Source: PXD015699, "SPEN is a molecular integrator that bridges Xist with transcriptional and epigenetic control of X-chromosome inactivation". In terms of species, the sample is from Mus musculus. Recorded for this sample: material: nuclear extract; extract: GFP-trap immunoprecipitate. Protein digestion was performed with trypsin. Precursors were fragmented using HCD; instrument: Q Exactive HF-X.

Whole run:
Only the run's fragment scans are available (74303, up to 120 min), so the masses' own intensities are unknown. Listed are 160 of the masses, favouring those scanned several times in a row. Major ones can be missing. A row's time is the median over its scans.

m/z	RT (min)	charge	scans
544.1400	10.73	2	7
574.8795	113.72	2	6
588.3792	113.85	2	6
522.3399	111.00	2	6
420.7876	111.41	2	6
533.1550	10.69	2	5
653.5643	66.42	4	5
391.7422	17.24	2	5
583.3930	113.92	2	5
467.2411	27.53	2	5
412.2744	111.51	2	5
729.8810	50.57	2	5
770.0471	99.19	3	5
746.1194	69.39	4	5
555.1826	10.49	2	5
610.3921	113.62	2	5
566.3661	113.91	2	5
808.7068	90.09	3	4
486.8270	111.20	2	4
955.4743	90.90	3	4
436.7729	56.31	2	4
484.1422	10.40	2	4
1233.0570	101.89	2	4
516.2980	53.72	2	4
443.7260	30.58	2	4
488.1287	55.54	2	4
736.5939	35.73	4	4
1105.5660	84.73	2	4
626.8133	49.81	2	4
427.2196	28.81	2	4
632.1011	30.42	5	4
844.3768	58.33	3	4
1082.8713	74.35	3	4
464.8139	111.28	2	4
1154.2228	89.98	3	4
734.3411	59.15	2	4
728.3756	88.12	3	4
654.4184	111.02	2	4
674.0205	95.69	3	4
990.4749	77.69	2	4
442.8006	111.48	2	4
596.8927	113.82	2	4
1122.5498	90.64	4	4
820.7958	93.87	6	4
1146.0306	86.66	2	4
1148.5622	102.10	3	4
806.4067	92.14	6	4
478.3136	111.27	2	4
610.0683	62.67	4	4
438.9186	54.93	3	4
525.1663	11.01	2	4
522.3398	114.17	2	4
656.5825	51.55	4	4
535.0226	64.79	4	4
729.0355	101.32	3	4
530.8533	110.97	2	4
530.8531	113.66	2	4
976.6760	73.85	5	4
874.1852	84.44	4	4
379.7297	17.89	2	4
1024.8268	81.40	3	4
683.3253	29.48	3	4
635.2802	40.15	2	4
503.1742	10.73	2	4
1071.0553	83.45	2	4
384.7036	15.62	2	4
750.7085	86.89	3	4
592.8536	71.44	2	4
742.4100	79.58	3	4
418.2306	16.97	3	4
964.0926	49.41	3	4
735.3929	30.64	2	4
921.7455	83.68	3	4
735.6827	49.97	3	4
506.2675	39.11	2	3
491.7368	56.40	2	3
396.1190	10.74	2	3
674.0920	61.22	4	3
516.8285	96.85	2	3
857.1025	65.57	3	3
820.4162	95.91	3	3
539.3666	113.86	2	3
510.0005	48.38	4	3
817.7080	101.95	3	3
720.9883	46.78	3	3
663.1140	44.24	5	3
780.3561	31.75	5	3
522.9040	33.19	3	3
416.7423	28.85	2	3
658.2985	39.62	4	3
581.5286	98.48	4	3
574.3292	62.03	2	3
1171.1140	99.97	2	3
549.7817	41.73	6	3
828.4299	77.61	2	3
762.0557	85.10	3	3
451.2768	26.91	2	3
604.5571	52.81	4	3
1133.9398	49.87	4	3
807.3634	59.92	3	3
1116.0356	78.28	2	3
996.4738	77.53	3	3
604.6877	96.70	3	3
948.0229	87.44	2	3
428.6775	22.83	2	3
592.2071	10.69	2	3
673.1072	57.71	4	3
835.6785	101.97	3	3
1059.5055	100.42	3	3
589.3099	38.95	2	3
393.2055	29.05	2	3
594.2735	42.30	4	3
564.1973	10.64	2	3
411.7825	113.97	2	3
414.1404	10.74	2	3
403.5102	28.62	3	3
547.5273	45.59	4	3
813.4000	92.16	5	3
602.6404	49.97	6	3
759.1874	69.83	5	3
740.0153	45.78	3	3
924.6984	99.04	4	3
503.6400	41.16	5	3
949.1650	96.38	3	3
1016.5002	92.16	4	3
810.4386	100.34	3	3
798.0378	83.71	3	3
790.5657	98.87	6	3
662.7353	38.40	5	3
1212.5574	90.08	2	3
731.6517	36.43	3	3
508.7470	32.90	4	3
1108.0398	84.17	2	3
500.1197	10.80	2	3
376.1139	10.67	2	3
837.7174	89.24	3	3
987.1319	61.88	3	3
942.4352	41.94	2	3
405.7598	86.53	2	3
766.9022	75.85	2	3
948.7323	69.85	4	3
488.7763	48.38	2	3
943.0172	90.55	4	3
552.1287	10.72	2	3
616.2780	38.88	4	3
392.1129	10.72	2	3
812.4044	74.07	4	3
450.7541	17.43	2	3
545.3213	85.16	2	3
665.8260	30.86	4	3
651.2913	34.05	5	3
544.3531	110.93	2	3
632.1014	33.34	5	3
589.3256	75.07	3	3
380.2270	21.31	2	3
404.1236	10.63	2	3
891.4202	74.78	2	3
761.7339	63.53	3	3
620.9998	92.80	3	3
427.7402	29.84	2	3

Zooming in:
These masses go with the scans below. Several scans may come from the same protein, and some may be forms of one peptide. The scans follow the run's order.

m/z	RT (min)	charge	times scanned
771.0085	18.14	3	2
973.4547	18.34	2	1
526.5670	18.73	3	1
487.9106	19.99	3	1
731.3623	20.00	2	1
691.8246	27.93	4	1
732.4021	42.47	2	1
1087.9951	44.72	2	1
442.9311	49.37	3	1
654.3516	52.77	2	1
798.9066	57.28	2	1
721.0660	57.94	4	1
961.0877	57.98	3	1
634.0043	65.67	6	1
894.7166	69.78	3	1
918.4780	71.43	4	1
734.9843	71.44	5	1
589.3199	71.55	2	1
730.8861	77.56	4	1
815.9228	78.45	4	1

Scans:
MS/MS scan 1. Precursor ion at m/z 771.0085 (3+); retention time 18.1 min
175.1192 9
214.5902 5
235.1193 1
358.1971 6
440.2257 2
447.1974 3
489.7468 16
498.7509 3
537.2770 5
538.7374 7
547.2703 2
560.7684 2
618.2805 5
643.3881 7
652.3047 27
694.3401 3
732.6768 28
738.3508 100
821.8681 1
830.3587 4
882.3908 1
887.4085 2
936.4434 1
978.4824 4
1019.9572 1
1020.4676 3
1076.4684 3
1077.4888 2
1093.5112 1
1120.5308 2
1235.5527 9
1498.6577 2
Annotation: 175.12 y1 +R; 358.20 y6 2+; 882.39 y7 +S[+79.9663]; 1076.47 y9 +GH; 538.74 y9 2+; 830.36 y14 2+; 440.23 b4; 537.28 b5 +P; 652.30 b6 +D; 1120.53 b10; 560.77 b10 2+; 1235.55 b11 +D; 618.28 b11 2+; 978.48 y9-H3PO4; 489.75 y9-H3PO4 2+; 1093.51 y10-H3PO4; 547.27 y10-H3PO4 2+; 887.41 y16-H3PO4 2+; 1498.66 b14-H3PO4; 1019.96 b19-H3PO4 2+; 738.35 p-H3PO4 3+; 235.12 int. HP; 447.20 int. PDHP; 1020.47 b19-H3PO4 2+ isotope
Shortlist: {"DAPRPDHPPHDGHS[+79.9663]PASRER": "medium, 80%"}
From: pre-mRNA 3' end processing protein WDR33 (Wdr33, Q8K4P0), if the peptide is right

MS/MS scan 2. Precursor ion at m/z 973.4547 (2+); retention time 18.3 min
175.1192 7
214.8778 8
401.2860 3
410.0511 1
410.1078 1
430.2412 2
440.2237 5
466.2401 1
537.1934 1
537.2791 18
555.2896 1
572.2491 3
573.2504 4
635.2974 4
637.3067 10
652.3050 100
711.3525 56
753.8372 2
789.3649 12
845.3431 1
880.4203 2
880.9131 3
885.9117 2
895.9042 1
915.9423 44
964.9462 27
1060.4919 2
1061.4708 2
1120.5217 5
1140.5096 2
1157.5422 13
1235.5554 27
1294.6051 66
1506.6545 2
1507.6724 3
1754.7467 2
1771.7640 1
Annotation: 175.12 y1 +R; 430.24 y4 +PAS; 711.35 y7 +GHS; 1060.49 y10 +PHD; 1157.54 y11 +P; 1294.61 y12 +H; 753.84 y14 2+ +PD; 880.42 y16 2+ +PR; 915.94 y17 2+ +A; 440.22 b4; 537.28 b5 +P; 652.31 b6 +D; 789.36 b7 +H; 1120.52 b10 +PPH; 1235.56 b11 +D; 637.31 y6-NH3; 1140.51 y11-NH3; 1754.75 b17-NH3; 964.95 p-NH3 2+; 466.24 int. PRPD
Shortlist: {"DAPRPDHPPHDGHSPASR": "high, 99%"}
From: pre-mRNA 3' end processing protein WDR33 (Wdr33, Q8K4P0)

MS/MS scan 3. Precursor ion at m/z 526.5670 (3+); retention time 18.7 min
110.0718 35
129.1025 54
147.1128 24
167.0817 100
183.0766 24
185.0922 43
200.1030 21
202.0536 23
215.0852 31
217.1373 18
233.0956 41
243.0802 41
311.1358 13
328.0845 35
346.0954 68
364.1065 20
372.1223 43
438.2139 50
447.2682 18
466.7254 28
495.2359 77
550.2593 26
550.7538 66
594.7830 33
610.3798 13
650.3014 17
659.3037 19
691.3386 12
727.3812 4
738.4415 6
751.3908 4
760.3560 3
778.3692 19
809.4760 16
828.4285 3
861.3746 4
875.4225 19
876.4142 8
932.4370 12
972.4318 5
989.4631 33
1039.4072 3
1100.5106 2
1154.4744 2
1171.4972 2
Annotation: 147.11 y1 +K; 447.27 y4 +RGS; 691.34 y6 +ED; 778.37 y7 +S; 875.42 y8 +P; 438.21 y8 2+; 932.44 y9 +G; 466.73 y9 2+; 989.46 y10 +G; 495.24 y10 2+; 594.78 y12 2+ +AQ; 659.30 y13 2+ +E; 129.10 y1-H2O; 760.36 y7-H2O; 972.43 y10-NH3; 550.26 y11-H2O 2+; 550.75 y11-NH3 2+; 650.30 y13-H2O 2+; 243.08 b2-H2O; 372.12 b3-H2O; 233.10 a2; 167.08 int. PS-H2O; 185.09 int. PS; 200.10 int. AQ
Shortlist: {"EMEAQGGPSEDRGSK": "high, 99%"}
From: pre-mRNA 3' end processing protein WDR33 (Wdr33, Q8K4P0)

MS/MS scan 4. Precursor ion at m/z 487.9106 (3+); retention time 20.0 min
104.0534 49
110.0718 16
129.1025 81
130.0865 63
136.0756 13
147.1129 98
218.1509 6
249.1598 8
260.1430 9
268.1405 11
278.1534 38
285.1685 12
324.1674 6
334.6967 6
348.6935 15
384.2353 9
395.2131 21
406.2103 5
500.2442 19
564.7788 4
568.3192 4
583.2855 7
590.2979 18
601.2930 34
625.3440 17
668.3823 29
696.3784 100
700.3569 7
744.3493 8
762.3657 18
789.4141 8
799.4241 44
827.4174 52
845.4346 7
Annotation: 147.11 y1 +K; 260.14 y4 2+ +DKE; 762.37 y6 +EN; 500.24 b4; 601.29 b5 +T; 700.36 b6 +V; 129.10 y1-H2O; 130.09 y1-NH3; 744.35 y6-H2O; 583.29 b5-H2O
Shortlist: {"RLDDTVENDKEK": "fairly high, 90%"}
From: RNA-binding region-containing protein 3 (Rnpc3, Q3UZ01)

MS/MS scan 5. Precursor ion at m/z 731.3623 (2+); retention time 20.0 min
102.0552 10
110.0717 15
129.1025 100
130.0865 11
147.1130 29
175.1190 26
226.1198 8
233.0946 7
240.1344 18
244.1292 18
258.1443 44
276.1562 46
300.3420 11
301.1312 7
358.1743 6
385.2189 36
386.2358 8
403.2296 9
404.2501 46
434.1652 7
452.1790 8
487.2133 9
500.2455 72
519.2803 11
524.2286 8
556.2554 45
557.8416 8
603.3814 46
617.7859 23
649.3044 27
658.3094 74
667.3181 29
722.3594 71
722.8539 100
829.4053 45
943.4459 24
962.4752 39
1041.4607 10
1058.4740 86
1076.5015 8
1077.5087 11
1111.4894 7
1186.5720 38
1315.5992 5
Annotation: 147.11 y1 +K; 276.16 y2 +E; 404.25 y3 +K; 519.28 y4 +D; 962.48 y8; 1077.51 y9 +D; 385.22 b3 +RLD; 500.25 b4 +D; 829.41 b7 +TVE; 943.45 b8 +N; 1058.47 b9 +D; 1186.57 b10 +K; 1315.60 b11 +E; 658.31 b11 2+; 129.10 y1-H2O; 130.09 y1-NH3; 258.14 y2-H2O; 386.24 y3-H2O; 1041.46 b9-NH3; 649.30 b11-H2O 2+; 722.36 p-H2O 2+; 722.85 p-NH3 2+; 244.13 int. DK; 358.17 int. NDK; 487.21 int. ENDK; 102.06 imm. E
Shortlist: {"RLDDTVENDKEK": "high, 99%"}
From: RNA-binding region-containing protein 3 (Rnpc3, Q3UZ01)

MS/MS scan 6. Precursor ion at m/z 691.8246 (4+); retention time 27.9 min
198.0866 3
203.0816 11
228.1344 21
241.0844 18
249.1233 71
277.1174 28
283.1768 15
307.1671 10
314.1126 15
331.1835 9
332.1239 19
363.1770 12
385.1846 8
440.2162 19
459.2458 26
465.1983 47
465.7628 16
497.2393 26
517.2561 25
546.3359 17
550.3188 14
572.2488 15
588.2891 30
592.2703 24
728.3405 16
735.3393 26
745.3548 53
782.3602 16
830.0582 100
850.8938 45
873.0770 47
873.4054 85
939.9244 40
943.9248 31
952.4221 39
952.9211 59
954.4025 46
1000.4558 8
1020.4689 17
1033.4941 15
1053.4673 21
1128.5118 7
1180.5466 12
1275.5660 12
Annotation: 459.25 y3 +HFR; 588.29 y4 +E; 363.18 y5 2+ +H; 440.22 y7 2+ +PG; 1033.49 y9 +PG; 517.26 y9 2+; 745.35 y13 2+; 497.24 y13 3+; 830.06 y22 3+; 873.08 y23 3+ +E; 277.12 b2 +FE; 1275.57 b11; 1020.47 b19 2+; 249.12 a2; 873.41 y23 3+ isotope
Shortlist: {"FEGGRKPDSWDGNREPGPGHEHFR": "fairly high, 90%"}
From: pre-mRNA 3' end processing protein WDR33 (Wdr33, Q8K4P0)

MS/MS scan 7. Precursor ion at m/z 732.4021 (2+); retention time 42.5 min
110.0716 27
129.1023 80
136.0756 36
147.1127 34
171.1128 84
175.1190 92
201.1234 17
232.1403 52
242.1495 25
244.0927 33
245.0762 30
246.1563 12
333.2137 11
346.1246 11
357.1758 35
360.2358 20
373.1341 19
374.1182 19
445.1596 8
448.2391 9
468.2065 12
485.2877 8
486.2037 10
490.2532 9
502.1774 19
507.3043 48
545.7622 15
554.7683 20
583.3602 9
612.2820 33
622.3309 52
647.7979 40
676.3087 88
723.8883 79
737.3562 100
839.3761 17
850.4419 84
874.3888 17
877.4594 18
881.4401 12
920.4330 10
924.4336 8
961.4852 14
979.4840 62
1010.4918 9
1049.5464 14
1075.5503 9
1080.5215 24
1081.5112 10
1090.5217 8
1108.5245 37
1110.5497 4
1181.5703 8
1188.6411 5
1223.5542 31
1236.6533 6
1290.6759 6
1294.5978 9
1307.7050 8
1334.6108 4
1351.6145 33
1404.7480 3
Annotation: 175.12 y1 +R; 881.44 y7; 1010.49 y8 +E; 1236.65 y10 +LI; 1307.71 y11 +A; 583.36 b5; 1075.55 b9; 1188.64 b10 +L; 485.29 y4-H2O; 1290.68 y11-NH3; 723.89 p-NH3 2+; 136.08 imm. Y
Shortlist: {"RALIESYQNLTR": "high, 99%"}
From: Abl interactor 1 (Abi1, Q8CBW3)
Probable second peptide in the scan: IGADEEIDDFKGR, 2+, precursor 732.85. Ions: 171.11 b2; 232.14 y2; 242.15 b3; 357.18 b4; 360.24 y3; 507.30 y4; 622.33 y5; 737.36 y6; 850.44 y7; 979.48 y8; 1108.52 y9; 1223.55 y10; 1294.60 y11; 1351.61 y12

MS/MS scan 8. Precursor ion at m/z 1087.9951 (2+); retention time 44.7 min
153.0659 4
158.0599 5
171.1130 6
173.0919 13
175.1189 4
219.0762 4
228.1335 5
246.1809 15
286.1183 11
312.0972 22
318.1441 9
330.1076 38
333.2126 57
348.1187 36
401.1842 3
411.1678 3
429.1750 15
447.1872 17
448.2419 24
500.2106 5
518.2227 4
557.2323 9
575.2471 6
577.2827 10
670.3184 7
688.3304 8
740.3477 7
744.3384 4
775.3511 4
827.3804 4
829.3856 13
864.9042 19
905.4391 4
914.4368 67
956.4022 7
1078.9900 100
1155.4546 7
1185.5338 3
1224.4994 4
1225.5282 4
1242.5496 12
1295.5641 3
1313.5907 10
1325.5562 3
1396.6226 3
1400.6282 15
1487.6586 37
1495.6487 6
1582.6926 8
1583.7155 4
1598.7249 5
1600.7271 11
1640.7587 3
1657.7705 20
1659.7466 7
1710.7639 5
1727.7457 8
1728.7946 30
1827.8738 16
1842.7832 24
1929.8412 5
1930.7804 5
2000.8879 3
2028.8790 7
Annotation: no ion series assigned
Shortlist: no peptide assigned

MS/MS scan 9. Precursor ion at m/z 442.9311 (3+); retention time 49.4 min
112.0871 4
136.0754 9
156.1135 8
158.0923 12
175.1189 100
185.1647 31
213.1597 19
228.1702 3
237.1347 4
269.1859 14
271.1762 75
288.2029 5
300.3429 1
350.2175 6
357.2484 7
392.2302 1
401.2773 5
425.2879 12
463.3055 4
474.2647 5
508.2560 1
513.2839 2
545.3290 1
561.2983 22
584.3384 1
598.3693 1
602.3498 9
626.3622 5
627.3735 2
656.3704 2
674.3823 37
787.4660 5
Annotation: 357.25 y3 +PLK; 545.33 y5 +ST; 602.35 y6 +G; 237.13 b2 +VH; 350.22 b3 +I; 463.31 b4 +L; 626.36 b5 +Y; 584.34 y6-H2O; 598.37 a5; 136.08 imm. Y
Shortlist: {"VHILYVGSTPLK": "fairly high, 90%"}
From: Exosome complex component CSL4 (Exosc1, Q9DAA6)

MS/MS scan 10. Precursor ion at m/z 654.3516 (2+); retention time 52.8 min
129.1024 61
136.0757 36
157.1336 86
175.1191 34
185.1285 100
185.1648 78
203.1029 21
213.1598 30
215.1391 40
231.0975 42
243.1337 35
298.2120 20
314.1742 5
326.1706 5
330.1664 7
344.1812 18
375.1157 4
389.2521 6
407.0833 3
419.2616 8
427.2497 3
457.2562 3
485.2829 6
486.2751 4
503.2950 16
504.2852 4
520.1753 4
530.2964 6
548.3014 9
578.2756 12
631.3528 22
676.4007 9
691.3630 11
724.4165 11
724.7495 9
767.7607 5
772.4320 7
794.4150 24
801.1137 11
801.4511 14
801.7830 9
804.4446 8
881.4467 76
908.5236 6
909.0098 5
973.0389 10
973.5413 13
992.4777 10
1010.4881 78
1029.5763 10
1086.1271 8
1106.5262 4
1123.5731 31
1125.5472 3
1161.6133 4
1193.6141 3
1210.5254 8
Compared with scan 7, the neutral mass is about 156.10 Da lighter. Shared peaks include that scan's y1, y7 and y8.
Annotation: 175.12 y1 +R; 389.25 y3 +LT; 503.30 y4 +N; 631.35 y5 +Q; 794.42 y6 +Y; 881.45 y7 +S; 1010.49 y8 +E; 1123.57 y9 +I; 185.13 b2 +AL; 298.21 b3 +I; 485.28 y4-H2O; 992.48 y8-H2O; 157.13 a2; 215.14 int. LT; 243.13 int. IE; 330.17 int. IES; 136.08 imm. Y
Shortlist: {"ALIESYQNLTR": "high, 99%"}
From: Abl interactor 1 (Abi1, Q8CBW3)

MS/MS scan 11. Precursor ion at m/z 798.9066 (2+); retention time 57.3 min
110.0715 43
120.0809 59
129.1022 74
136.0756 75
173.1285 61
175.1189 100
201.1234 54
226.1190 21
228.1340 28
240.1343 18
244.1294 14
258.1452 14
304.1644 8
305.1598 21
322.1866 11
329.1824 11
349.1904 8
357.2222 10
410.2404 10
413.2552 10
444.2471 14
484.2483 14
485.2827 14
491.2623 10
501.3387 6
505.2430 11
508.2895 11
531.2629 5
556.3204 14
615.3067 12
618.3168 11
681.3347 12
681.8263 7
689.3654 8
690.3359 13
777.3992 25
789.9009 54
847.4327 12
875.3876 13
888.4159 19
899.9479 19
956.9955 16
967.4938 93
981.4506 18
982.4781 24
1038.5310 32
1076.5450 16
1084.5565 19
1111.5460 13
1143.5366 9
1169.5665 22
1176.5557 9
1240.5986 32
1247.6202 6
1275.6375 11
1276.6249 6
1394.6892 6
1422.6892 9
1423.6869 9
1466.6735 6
Annotation: 175.12 y1 +R; 322.19 y2 +F; 508.29 y4 +SV; 1111.55 y9; 1240.60 y10 +E; 201.12 b2 +IS; 357.22 b3 +R; 615.31 b5 +EE; 875.39 b7 +ME; 1176.56 b10 +TLS; 1275.64 b11 +V; 1422.69 b12 +F; 305.16 y2-NH3; 491.26 y4-NH3; 690.34 y11-NH3 2+; 1466.67 y12-NH3; 173.13 a2; 1394.69 a12; 789.90 p-H2O 2+; 120.08 imm. F; 1423.69 b12 isotope
Shortlist: {"ISREEMETLSVFR": "high, 99%"}
From: RNA-binding region-containing protein 3 (Rnpc3, Q3UZ01)

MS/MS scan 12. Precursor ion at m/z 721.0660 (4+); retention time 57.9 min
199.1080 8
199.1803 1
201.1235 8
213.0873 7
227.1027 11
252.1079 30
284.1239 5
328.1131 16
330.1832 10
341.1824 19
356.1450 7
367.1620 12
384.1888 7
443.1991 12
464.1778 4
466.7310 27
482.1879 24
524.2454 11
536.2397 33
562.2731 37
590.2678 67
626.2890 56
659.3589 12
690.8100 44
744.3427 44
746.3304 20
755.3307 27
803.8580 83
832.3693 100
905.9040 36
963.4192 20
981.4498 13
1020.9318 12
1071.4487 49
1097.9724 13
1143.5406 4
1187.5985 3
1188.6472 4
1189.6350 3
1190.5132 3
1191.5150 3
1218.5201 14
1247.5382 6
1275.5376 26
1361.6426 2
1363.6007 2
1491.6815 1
Annotation: 659.36 y6; 330.18 y6 2+; 466.73 y9 2+ +ASD; 524.25 y10 2+ +D; 626.29 y12 2+ +GF; 690.81 y13 2+ +E; 755.33 y14 2+ +E; 803.86 y15 2+ +P; 536.24 y15 3+; 832.37 y16 2+ +G; 905.90 y17 2+ +F; 963.42 y18 2+ +D; 1020.93 y19 2+ +D; 1097.97 y21 2+ +GP; 443.20 b4; 590.27 b5 +F; 744.34 b7 +PG; 1071.45 b10 +PDD; 1218.52 b11 +F; 1275.54 b12 +G; 746.33 y14-H2O 2+; 562.27 a5; 1247.54 a12; 199.11 int. PE-CO; 213.09 int. PD; 227.10 int. PE; 284.12 int. GPE; 328.11 int. PDD; 356.15 int. PEE; 367.16 int. PGPD; 482.19 int. PGPDD
Shortlist: {"GRDNFPGPDDFGPEEGFDASDEAARGR": "high, 99%"}
From: pre-mRNA 3' end processing protein WDR33 (Wdr33, Q8K4P0)

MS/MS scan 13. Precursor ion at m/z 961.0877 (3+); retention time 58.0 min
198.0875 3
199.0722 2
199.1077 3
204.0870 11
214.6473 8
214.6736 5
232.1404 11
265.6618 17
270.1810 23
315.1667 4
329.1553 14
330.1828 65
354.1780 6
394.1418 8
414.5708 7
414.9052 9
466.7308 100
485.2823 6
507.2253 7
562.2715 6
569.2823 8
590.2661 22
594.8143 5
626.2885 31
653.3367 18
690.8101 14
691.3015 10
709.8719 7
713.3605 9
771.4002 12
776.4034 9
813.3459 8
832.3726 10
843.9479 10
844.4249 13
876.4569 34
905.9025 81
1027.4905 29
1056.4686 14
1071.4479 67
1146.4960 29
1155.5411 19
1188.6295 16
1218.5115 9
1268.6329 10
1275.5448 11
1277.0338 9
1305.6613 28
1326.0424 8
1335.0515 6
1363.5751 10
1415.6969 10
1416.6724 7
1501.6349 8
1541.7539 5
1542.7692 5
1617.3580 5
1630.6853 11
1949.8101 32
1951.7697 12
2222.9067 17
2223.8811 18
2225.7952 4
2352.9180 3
The same neutral mass as scan 12, in a different charge state and at about the same time. Shared peaks include scan 12's b11, b12, y6 2+, y9 2+, y12 2+, y13 2+, y16 2+ and y17 2+.
Annotation: 232.14 y2 +GR; 265.66 y5 2+ +AAR; 330.18 y6 2+ +E; 466.73 y9 2+ +ASD; 626.29 y12 2+ +GFD; 690.81 y13 2+ +E; 832.37 y16 2+ +GPE; 905.90 y17 2+ +F; 1146.50 y22 2+; 1277.03 y24 2+ +NF; 329.16 b3 +GRD; 590.27 b5 +NF; 1071.45 b10; 1218.51 b11 +F; 1275.54 b12 +G; 1501.63 b14 +PE; 1630.69 b15 +E; 1949.81 b18 +GFD; 2222.91 b21 +ASD; 1363.58 y13-NH3; 1326.04 y25-NH3 2+; 562.27 a5
Shortlist: {"GRDNFPGPDDFGPEEGFDASDEAARGR": "fairly high, 90%"}
From: pre-mRNA 3' end processing protein WDR33 (Wdr33, Q8K4P0)

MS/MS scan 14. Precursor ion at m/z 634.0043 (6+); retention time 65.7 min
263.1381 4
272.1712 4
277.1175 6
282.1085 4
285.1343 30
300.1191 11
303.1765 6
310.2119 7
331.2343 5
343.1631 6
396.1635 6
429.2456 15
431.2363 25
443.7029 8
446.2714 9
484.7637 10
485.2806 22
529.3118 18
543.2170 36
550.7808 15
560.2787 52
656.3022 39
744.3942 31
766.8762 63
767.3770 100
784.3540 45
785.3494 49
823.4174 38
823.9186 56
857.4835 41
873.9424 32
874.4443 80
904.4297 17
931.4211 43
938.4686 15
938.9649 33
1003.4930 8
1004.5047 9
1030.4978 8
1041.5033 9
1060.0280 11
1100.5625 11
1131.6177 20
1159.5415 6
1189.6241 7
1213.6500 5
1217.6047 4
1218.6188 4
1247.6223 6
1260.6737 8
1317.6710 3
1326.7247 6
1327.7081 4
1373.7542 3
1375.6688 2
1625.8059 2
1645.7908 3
Annotation: 446.27 y4; 857.48 y8; 429.25 y8 2+; 1100.56 y10 +DQ; 550.78 y10 2+; 1247.62 y11 +F; 1645.79 y15; 823.42 y15 2+; 484.76 y9-NH3 2+; 1218.62 b23-NH3 2+; 823.92 y15 2+ isotope
Shortlist: {"IKDMLNIPSSASHSLHPVLLPSDVFDQPQSVGNKK": "low, 60%"}
From: RNA-binding region-containing protein 3 (Rnpc3, Q3UZ01), if the peptide is right
Probable second peptide in the scan: HFEELETIMDREKEALEQQR, 4+, precursor 633.56. Ions: 285.13 b2; 303.18 y2; 431.24 y3; 543.22 b4; 560.28 y4; 656.30 b5; 744.39 y6

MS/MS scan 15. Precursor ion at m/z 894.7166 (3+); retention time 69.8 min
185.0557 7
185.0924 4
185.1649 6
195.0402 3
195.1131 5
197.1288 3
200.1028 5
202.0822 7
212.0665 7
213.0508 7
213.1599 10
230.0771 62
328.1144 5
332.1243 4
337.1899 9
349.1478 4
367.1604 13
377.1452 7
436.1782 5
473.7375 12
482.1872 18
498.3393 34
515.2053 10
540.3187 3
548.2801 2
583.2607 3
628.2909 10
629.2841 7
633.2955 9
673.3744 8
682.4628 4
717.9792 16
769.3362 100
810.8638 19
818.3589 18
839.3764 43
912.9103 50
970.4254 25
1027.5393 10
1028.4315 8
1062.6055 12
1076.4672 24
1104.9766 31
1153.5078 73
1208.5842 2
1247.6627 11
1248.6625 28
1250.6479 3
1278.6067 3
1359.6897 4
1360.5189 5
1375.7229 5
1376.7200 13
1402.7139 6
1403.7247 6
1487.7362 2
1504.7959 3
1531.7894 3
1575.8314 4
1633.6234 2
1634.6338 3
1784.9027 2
Annotation: 673.37 y6; 337.19 y6 2+; 473.74 y9 2+ +ASD; 633.30 y12 2+ +GFD; 810.86 y15 2+ +PEE; 839.38 y16 2+ +G; 912.91 y17 2+ +F; 970.43 y18 2+ +D; 1076.47 y20 2+ +PD; 1104.98 y21 2+ +G; 1153.51 y22 2+ +P; 769.34 y22 3+; 818.36 y23 3+ +F; 230.08 b2 +DN; 377.15 b3 +F; 212.07 b2-H2O; 213.05 b2-NH3; 202.08 a2; 349.15 a3; 328.11 int. PDD; 367.16 int. PGPD; 482.19 int. PGPDD
Shortlist: {"DNFPGPDDFGPEEGFDASDEAAR[+14.0157]GR": "low, 60%", "DNFPGPDDFGPEEGFDASDE[+14.0157]AARGR": "very low, 20%", "DNFPGPDDFGPEEGFDASDEAARGR[+14.0157]": "very low, 5%"}
From: pre-mRNA 3' end processing protein WDR33 (Wdr33, Q8K4P0)

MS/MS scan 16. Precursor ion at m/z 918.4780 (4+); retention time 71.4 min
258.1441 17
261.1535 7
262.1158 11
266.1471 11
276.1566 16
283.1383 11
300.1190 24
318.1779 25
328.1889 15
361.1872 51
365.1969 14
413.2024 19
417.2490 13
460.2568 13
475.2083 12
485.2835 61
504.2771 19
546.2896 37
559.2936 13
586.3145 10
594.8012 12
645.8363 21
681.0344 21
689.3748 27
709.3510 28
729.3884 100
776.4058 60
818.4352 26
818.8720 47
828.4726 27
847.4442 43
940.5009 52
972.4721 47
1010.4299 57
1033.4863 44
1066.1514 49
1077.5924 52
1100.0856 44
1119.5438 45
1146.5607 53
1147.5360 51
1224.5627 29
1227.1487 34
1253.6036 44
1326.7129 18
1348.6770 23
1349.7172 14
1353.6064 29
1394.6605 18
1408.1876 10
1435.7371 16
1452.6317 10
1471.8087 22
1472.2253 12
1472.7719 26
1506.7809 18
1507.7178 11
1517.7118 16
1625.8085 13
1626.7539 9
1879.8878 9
Annotation: 261.15 y2 +NK; 318.18 y3 +G; 417.25 y4 +V; 504.28 y5 +S; 729.39 y7 +PQ; 365.20 y7 2+; 972.47 y9 +DQ; 1119.54 y10 +F; 1517.71 y14; 828.47 b7; 681.03 b19 3+; 1077.59 b20 2+ +L; 1227.15 b23 2+ +PSD; 818.44 b23 3+; 300.12 int. PSD; 413.20 int. LPSD
Shortlist: {"IKDMLNIPSSASHSLHPVLLPSDVFDQPQSVGNK": "fairly high, 90%"}
From: RNA-binding region-containing protein 3 (Rnpc3, Q3UZ01)

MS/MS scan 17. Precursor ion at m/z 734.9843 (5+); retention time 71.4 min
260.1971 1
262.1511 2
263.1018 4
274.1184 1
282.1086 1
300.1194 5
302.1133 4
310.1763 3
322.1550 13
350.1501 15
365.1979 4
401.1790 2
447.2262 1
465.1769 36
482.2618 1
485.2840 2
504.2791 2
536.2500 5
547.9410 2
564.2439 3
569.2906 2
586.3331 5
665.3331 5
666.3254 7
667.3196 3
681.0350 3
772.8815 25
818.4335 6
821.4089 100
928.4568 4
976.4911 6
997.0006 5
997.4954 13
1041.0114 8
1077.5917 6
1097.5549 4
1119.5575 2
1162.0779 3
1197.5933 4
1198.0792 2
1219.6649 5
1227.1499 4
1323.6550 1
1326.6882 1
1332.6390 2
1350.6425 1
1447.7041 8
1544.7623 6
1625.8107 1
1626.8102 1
The same neutral mass as scan 16, in a different charge state and at about the same time. Shared peaks include scan 16's b19 3+, b20 2+, b23 2+, b23 3+, y5 and y7 2+.
Annotation: 504.28 y5; 365.20 y7 2+ +PQ; 667.32 y12 2+; 681.04 b19 3+; 1077.59 b20 2+ +L; 1227.15 b23 2+ +PSD; 818.43 b23 3+
Shortlist: {"IKDMLNIPSSASHSLHPVLLPSDVFDQPQSVGNK": "low, 60%"}
From: RNA-binding region-containing protein 3 (Rnpc3, Q3UZ01), if the peptide is right
Probable second peptide in the scan: YWDVPPPGFEHITPMQYK, 3+, precursor 735.69. Ions: 310.18 y2; 350.15 b2; 465.18 b3; 564.24 b4; 666.33 y5; 1447.70 y12; 1544.76 y13

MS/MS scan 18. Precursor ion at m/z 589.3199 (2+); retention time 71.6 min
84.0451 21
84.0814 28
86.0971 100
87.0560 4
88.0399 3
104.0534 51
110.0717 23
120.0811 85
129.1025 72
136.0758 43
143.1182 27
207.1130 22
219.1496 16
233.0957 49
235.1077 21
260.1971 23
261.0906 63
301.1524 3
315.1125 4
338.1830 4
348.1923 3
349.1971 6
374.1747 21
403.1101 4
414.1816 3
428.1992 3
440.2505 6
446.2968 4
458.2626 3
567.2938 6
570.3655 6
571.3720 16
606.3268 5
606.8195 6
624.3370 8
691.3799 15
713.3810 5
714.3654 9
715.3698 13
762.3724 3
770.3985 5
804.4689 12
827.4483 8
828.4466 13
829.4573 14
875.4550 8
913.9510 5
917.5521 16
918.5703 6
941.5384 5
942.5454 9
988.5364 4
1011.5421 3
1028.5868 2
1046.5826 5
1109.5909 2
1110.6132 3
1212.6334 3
Annotation: 260.20 y2 +KI; 446.30 y4 +SV; 691.38 y6 +MN; 804.47 y7 +L; 917.55 y8 +L; 1046.58 y9 +E; 261.09 b2 +ME; 374.17 b3 +L; 1028.59 y9-H2O; 233.10 a2; 301.15 int. NSV; 84.05 imm. E-H2O; 84.08 imm. K-NH3; 86.10 imm. L/I; 87.06 imm. N; 104.05 imm. M
Shortlist: {"MELLMNSVKI": "high, 99%"}
From: tRNA-uridine aminocarboxypropyltransferase 2 (Dtwd2, Q9D0U1)

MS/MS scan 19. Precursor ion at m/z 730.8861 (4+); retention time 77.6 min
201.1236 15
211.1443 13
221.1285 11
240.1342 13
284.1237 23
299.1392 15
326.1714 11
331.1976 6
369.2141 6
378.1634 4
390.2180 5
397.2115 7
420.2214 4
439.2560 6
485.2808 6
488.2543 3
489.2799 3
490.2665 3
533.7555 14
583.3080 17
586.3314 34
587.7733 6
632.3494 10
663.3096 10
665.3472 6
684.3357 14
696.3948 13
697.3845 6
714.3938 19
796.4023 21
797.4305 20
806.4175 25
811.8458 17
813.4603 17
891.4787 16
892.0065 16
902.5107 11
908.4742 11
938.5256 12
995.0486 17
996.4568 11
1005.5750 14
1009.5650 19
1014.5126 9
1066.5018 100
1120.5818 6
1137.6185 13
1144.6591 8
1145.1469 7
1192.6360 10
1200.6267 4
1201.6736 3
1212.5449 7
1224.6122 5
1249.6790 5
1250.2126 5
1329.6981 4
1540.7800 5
Annotation: 1192.64 y11; 1329.70 y12 +H; 665.35 y12 2+; 1540.78 y14 +PN; 806.42 y15 2+ +A; 891.48 y17 2+ +GI; 583.31 b5; 696.39 b6 +L; 797.43 b7 +T; 240.13 b2-H2O; 390.22 b7-H2O 2+
Shortlist: {"KEPDILTVENGIAPNHGLTFPLNSCLK": "fairly high, 90%"}
From: RNA-binding region-containing protein 3 (Rnpc3, Q3UZ01)

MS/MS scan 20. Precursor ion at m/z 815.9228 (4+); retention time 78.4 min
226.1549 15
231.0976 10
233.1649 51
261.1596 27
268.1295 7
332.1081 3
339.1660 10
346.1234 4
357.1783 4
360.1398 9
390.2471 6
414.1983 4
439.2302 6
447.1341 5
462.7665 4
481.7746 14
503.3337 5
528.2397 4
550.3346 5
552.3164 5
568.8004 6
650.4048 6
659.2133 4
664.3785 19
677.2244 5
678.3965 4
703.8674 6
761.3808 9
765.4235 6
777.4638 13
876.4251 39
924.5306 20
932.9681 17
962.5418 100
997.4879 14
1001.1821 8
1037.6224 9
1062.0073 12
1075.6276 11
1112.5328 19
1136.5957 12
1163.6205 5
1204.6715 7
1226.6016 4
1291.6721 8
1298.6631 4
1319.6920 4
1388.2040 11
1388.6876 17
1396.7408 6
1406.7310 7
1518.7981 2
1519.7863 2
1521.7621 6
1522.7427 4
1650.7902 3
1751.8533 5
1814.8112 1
Annotation: 390.25 y3 +SRK; 503.33 y4 +I; 650.40 y5 +F; 962.54 y8 +PSQ; 481.77 y8 2+; 1075.63 y9 +I; 1204.67 y10 +E; 1319.69 y11 +D; 1406.73 y12 +S; 703.87 y12 2+; 1521.76 y13 +D; 761.38 y13 2+; 1650.79 y14 +E; 1751.85 y15 +T; 876.43 y15 2+; 932.97 y16 2+ +I; 997.49 y17 2+ +E; 1062.01 y18 2+ +E; 1112.53 y19 2+ +T; 1388.20 y24 2+; 261.16 b2 +IF; 924.53 b8; 462.77 b8 2+; 1037.62 b9 +I; 1396.74 b12 +TEE; 233.16 a2; 226.15 int. PK; 231.10 int. TE; 332.11 int. EDS; 346.12 int. TED; 360.14 int. TEE; 439.23 int. PNLN; 447.13 int. EDSD; 550.33 int. PKPNL; 552.32 int. PNLNI; 664.38 int. PKPNLN
Shortlist: {"IFPKPNLNITEEITEDSDEIPSQFISRK": "high, 99%"}
From: RNA-binding region-containing protein 3 (Rnpc3, Q3UZ01)

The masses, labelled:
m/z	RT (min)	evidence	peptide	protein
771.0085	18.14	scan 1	DAPRPDHPPHDGHS[+79.9663]PASRER (uncertain)	Wdr33, if the peptide is right
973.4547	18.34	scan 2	DAPRPDHPPHDGHSPASR	Wdr33
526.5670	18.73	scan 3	EMEAQGGPSEDRGSK	Wdr33
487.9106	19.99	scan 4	RLDDTVENDKEK	Rnpc3
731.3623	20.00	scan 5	RLDDTVENDKEK	Rnpc3
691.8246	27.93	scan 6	FEGGRKPDSWDGNREPGPGHEHFR	Wdr33
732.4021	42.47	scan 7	RALIESYQNLTR	Abi1
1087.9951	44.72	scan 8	unknown	-
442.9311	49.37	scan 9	VHILYVGSTPLK	Exosc1
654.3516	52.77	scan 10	ALIESYQNLTR	Abi1
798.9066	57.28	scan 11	ISREEMETLSVFR	Rnpc3
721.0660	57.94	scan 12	GRDNFPGPDDFGPEEGFDASDEAARGR	Wdr33
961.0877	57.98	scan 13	GRDNFPGPDDFGPEEGFDASDEAARGR	Wdr33
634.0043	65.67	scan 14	IKDMLNIPSSASHSLHPVLLPSDVFDQPQSVGNKK (uncertain)	Rnpc3, if the peptide is right
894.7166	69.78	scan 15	DNFPGPDDFGPEEGFDASDEAAR[+14.0157]GR (site uncertain)	Wdr33
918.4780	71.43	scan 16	IKDMLNIPSSASHSLHPVLLPSDVFDQPQSVGNK	Rnpc3
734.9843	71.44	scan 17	IKDMLNIPSSASHSLHPVLLPSDVFDQPQSVGNK (uncertain)	Rnpc3, if the peptide is right
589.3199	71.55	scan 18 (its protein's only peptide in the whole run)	MELLMNSVKI	Dtwd2 (rests on one peptide)
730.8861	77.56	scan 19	KEPDILTVENGIAPNHGLTFPLNSCLK	Rnpc3
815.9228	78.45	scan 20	IFPKPNLNITEEITEDSDEIPSQFISRK	Rnpc3

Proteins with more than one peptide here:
- Scans 2, 3, 6, 12, 13 and 15: 5 peptides of pre-mRNA 3' end processing protein WDR33 (Wdr33, Q8K4P0). These scans cover residues 1113-1139, 1167-1208 and 1240-1254 of its 1330 residues. Scan 1 may belong here too.
- Scans 4, 5, 11, 16, 19 and 20: 5 peptides of RNA-binding region-containing protein 3 (Rnpc3, Q3UZ01). These scans cover residues 120-158, 285-318, 363-390 and 397-409 of its 514 residues. Scans 14 and 17 may belong here too.
- Scans 7 and 10: 2 peptides of Abl interactor 1 (Abi1, Q8CBW3). These scans cover residues 17-28 of its 481 residues.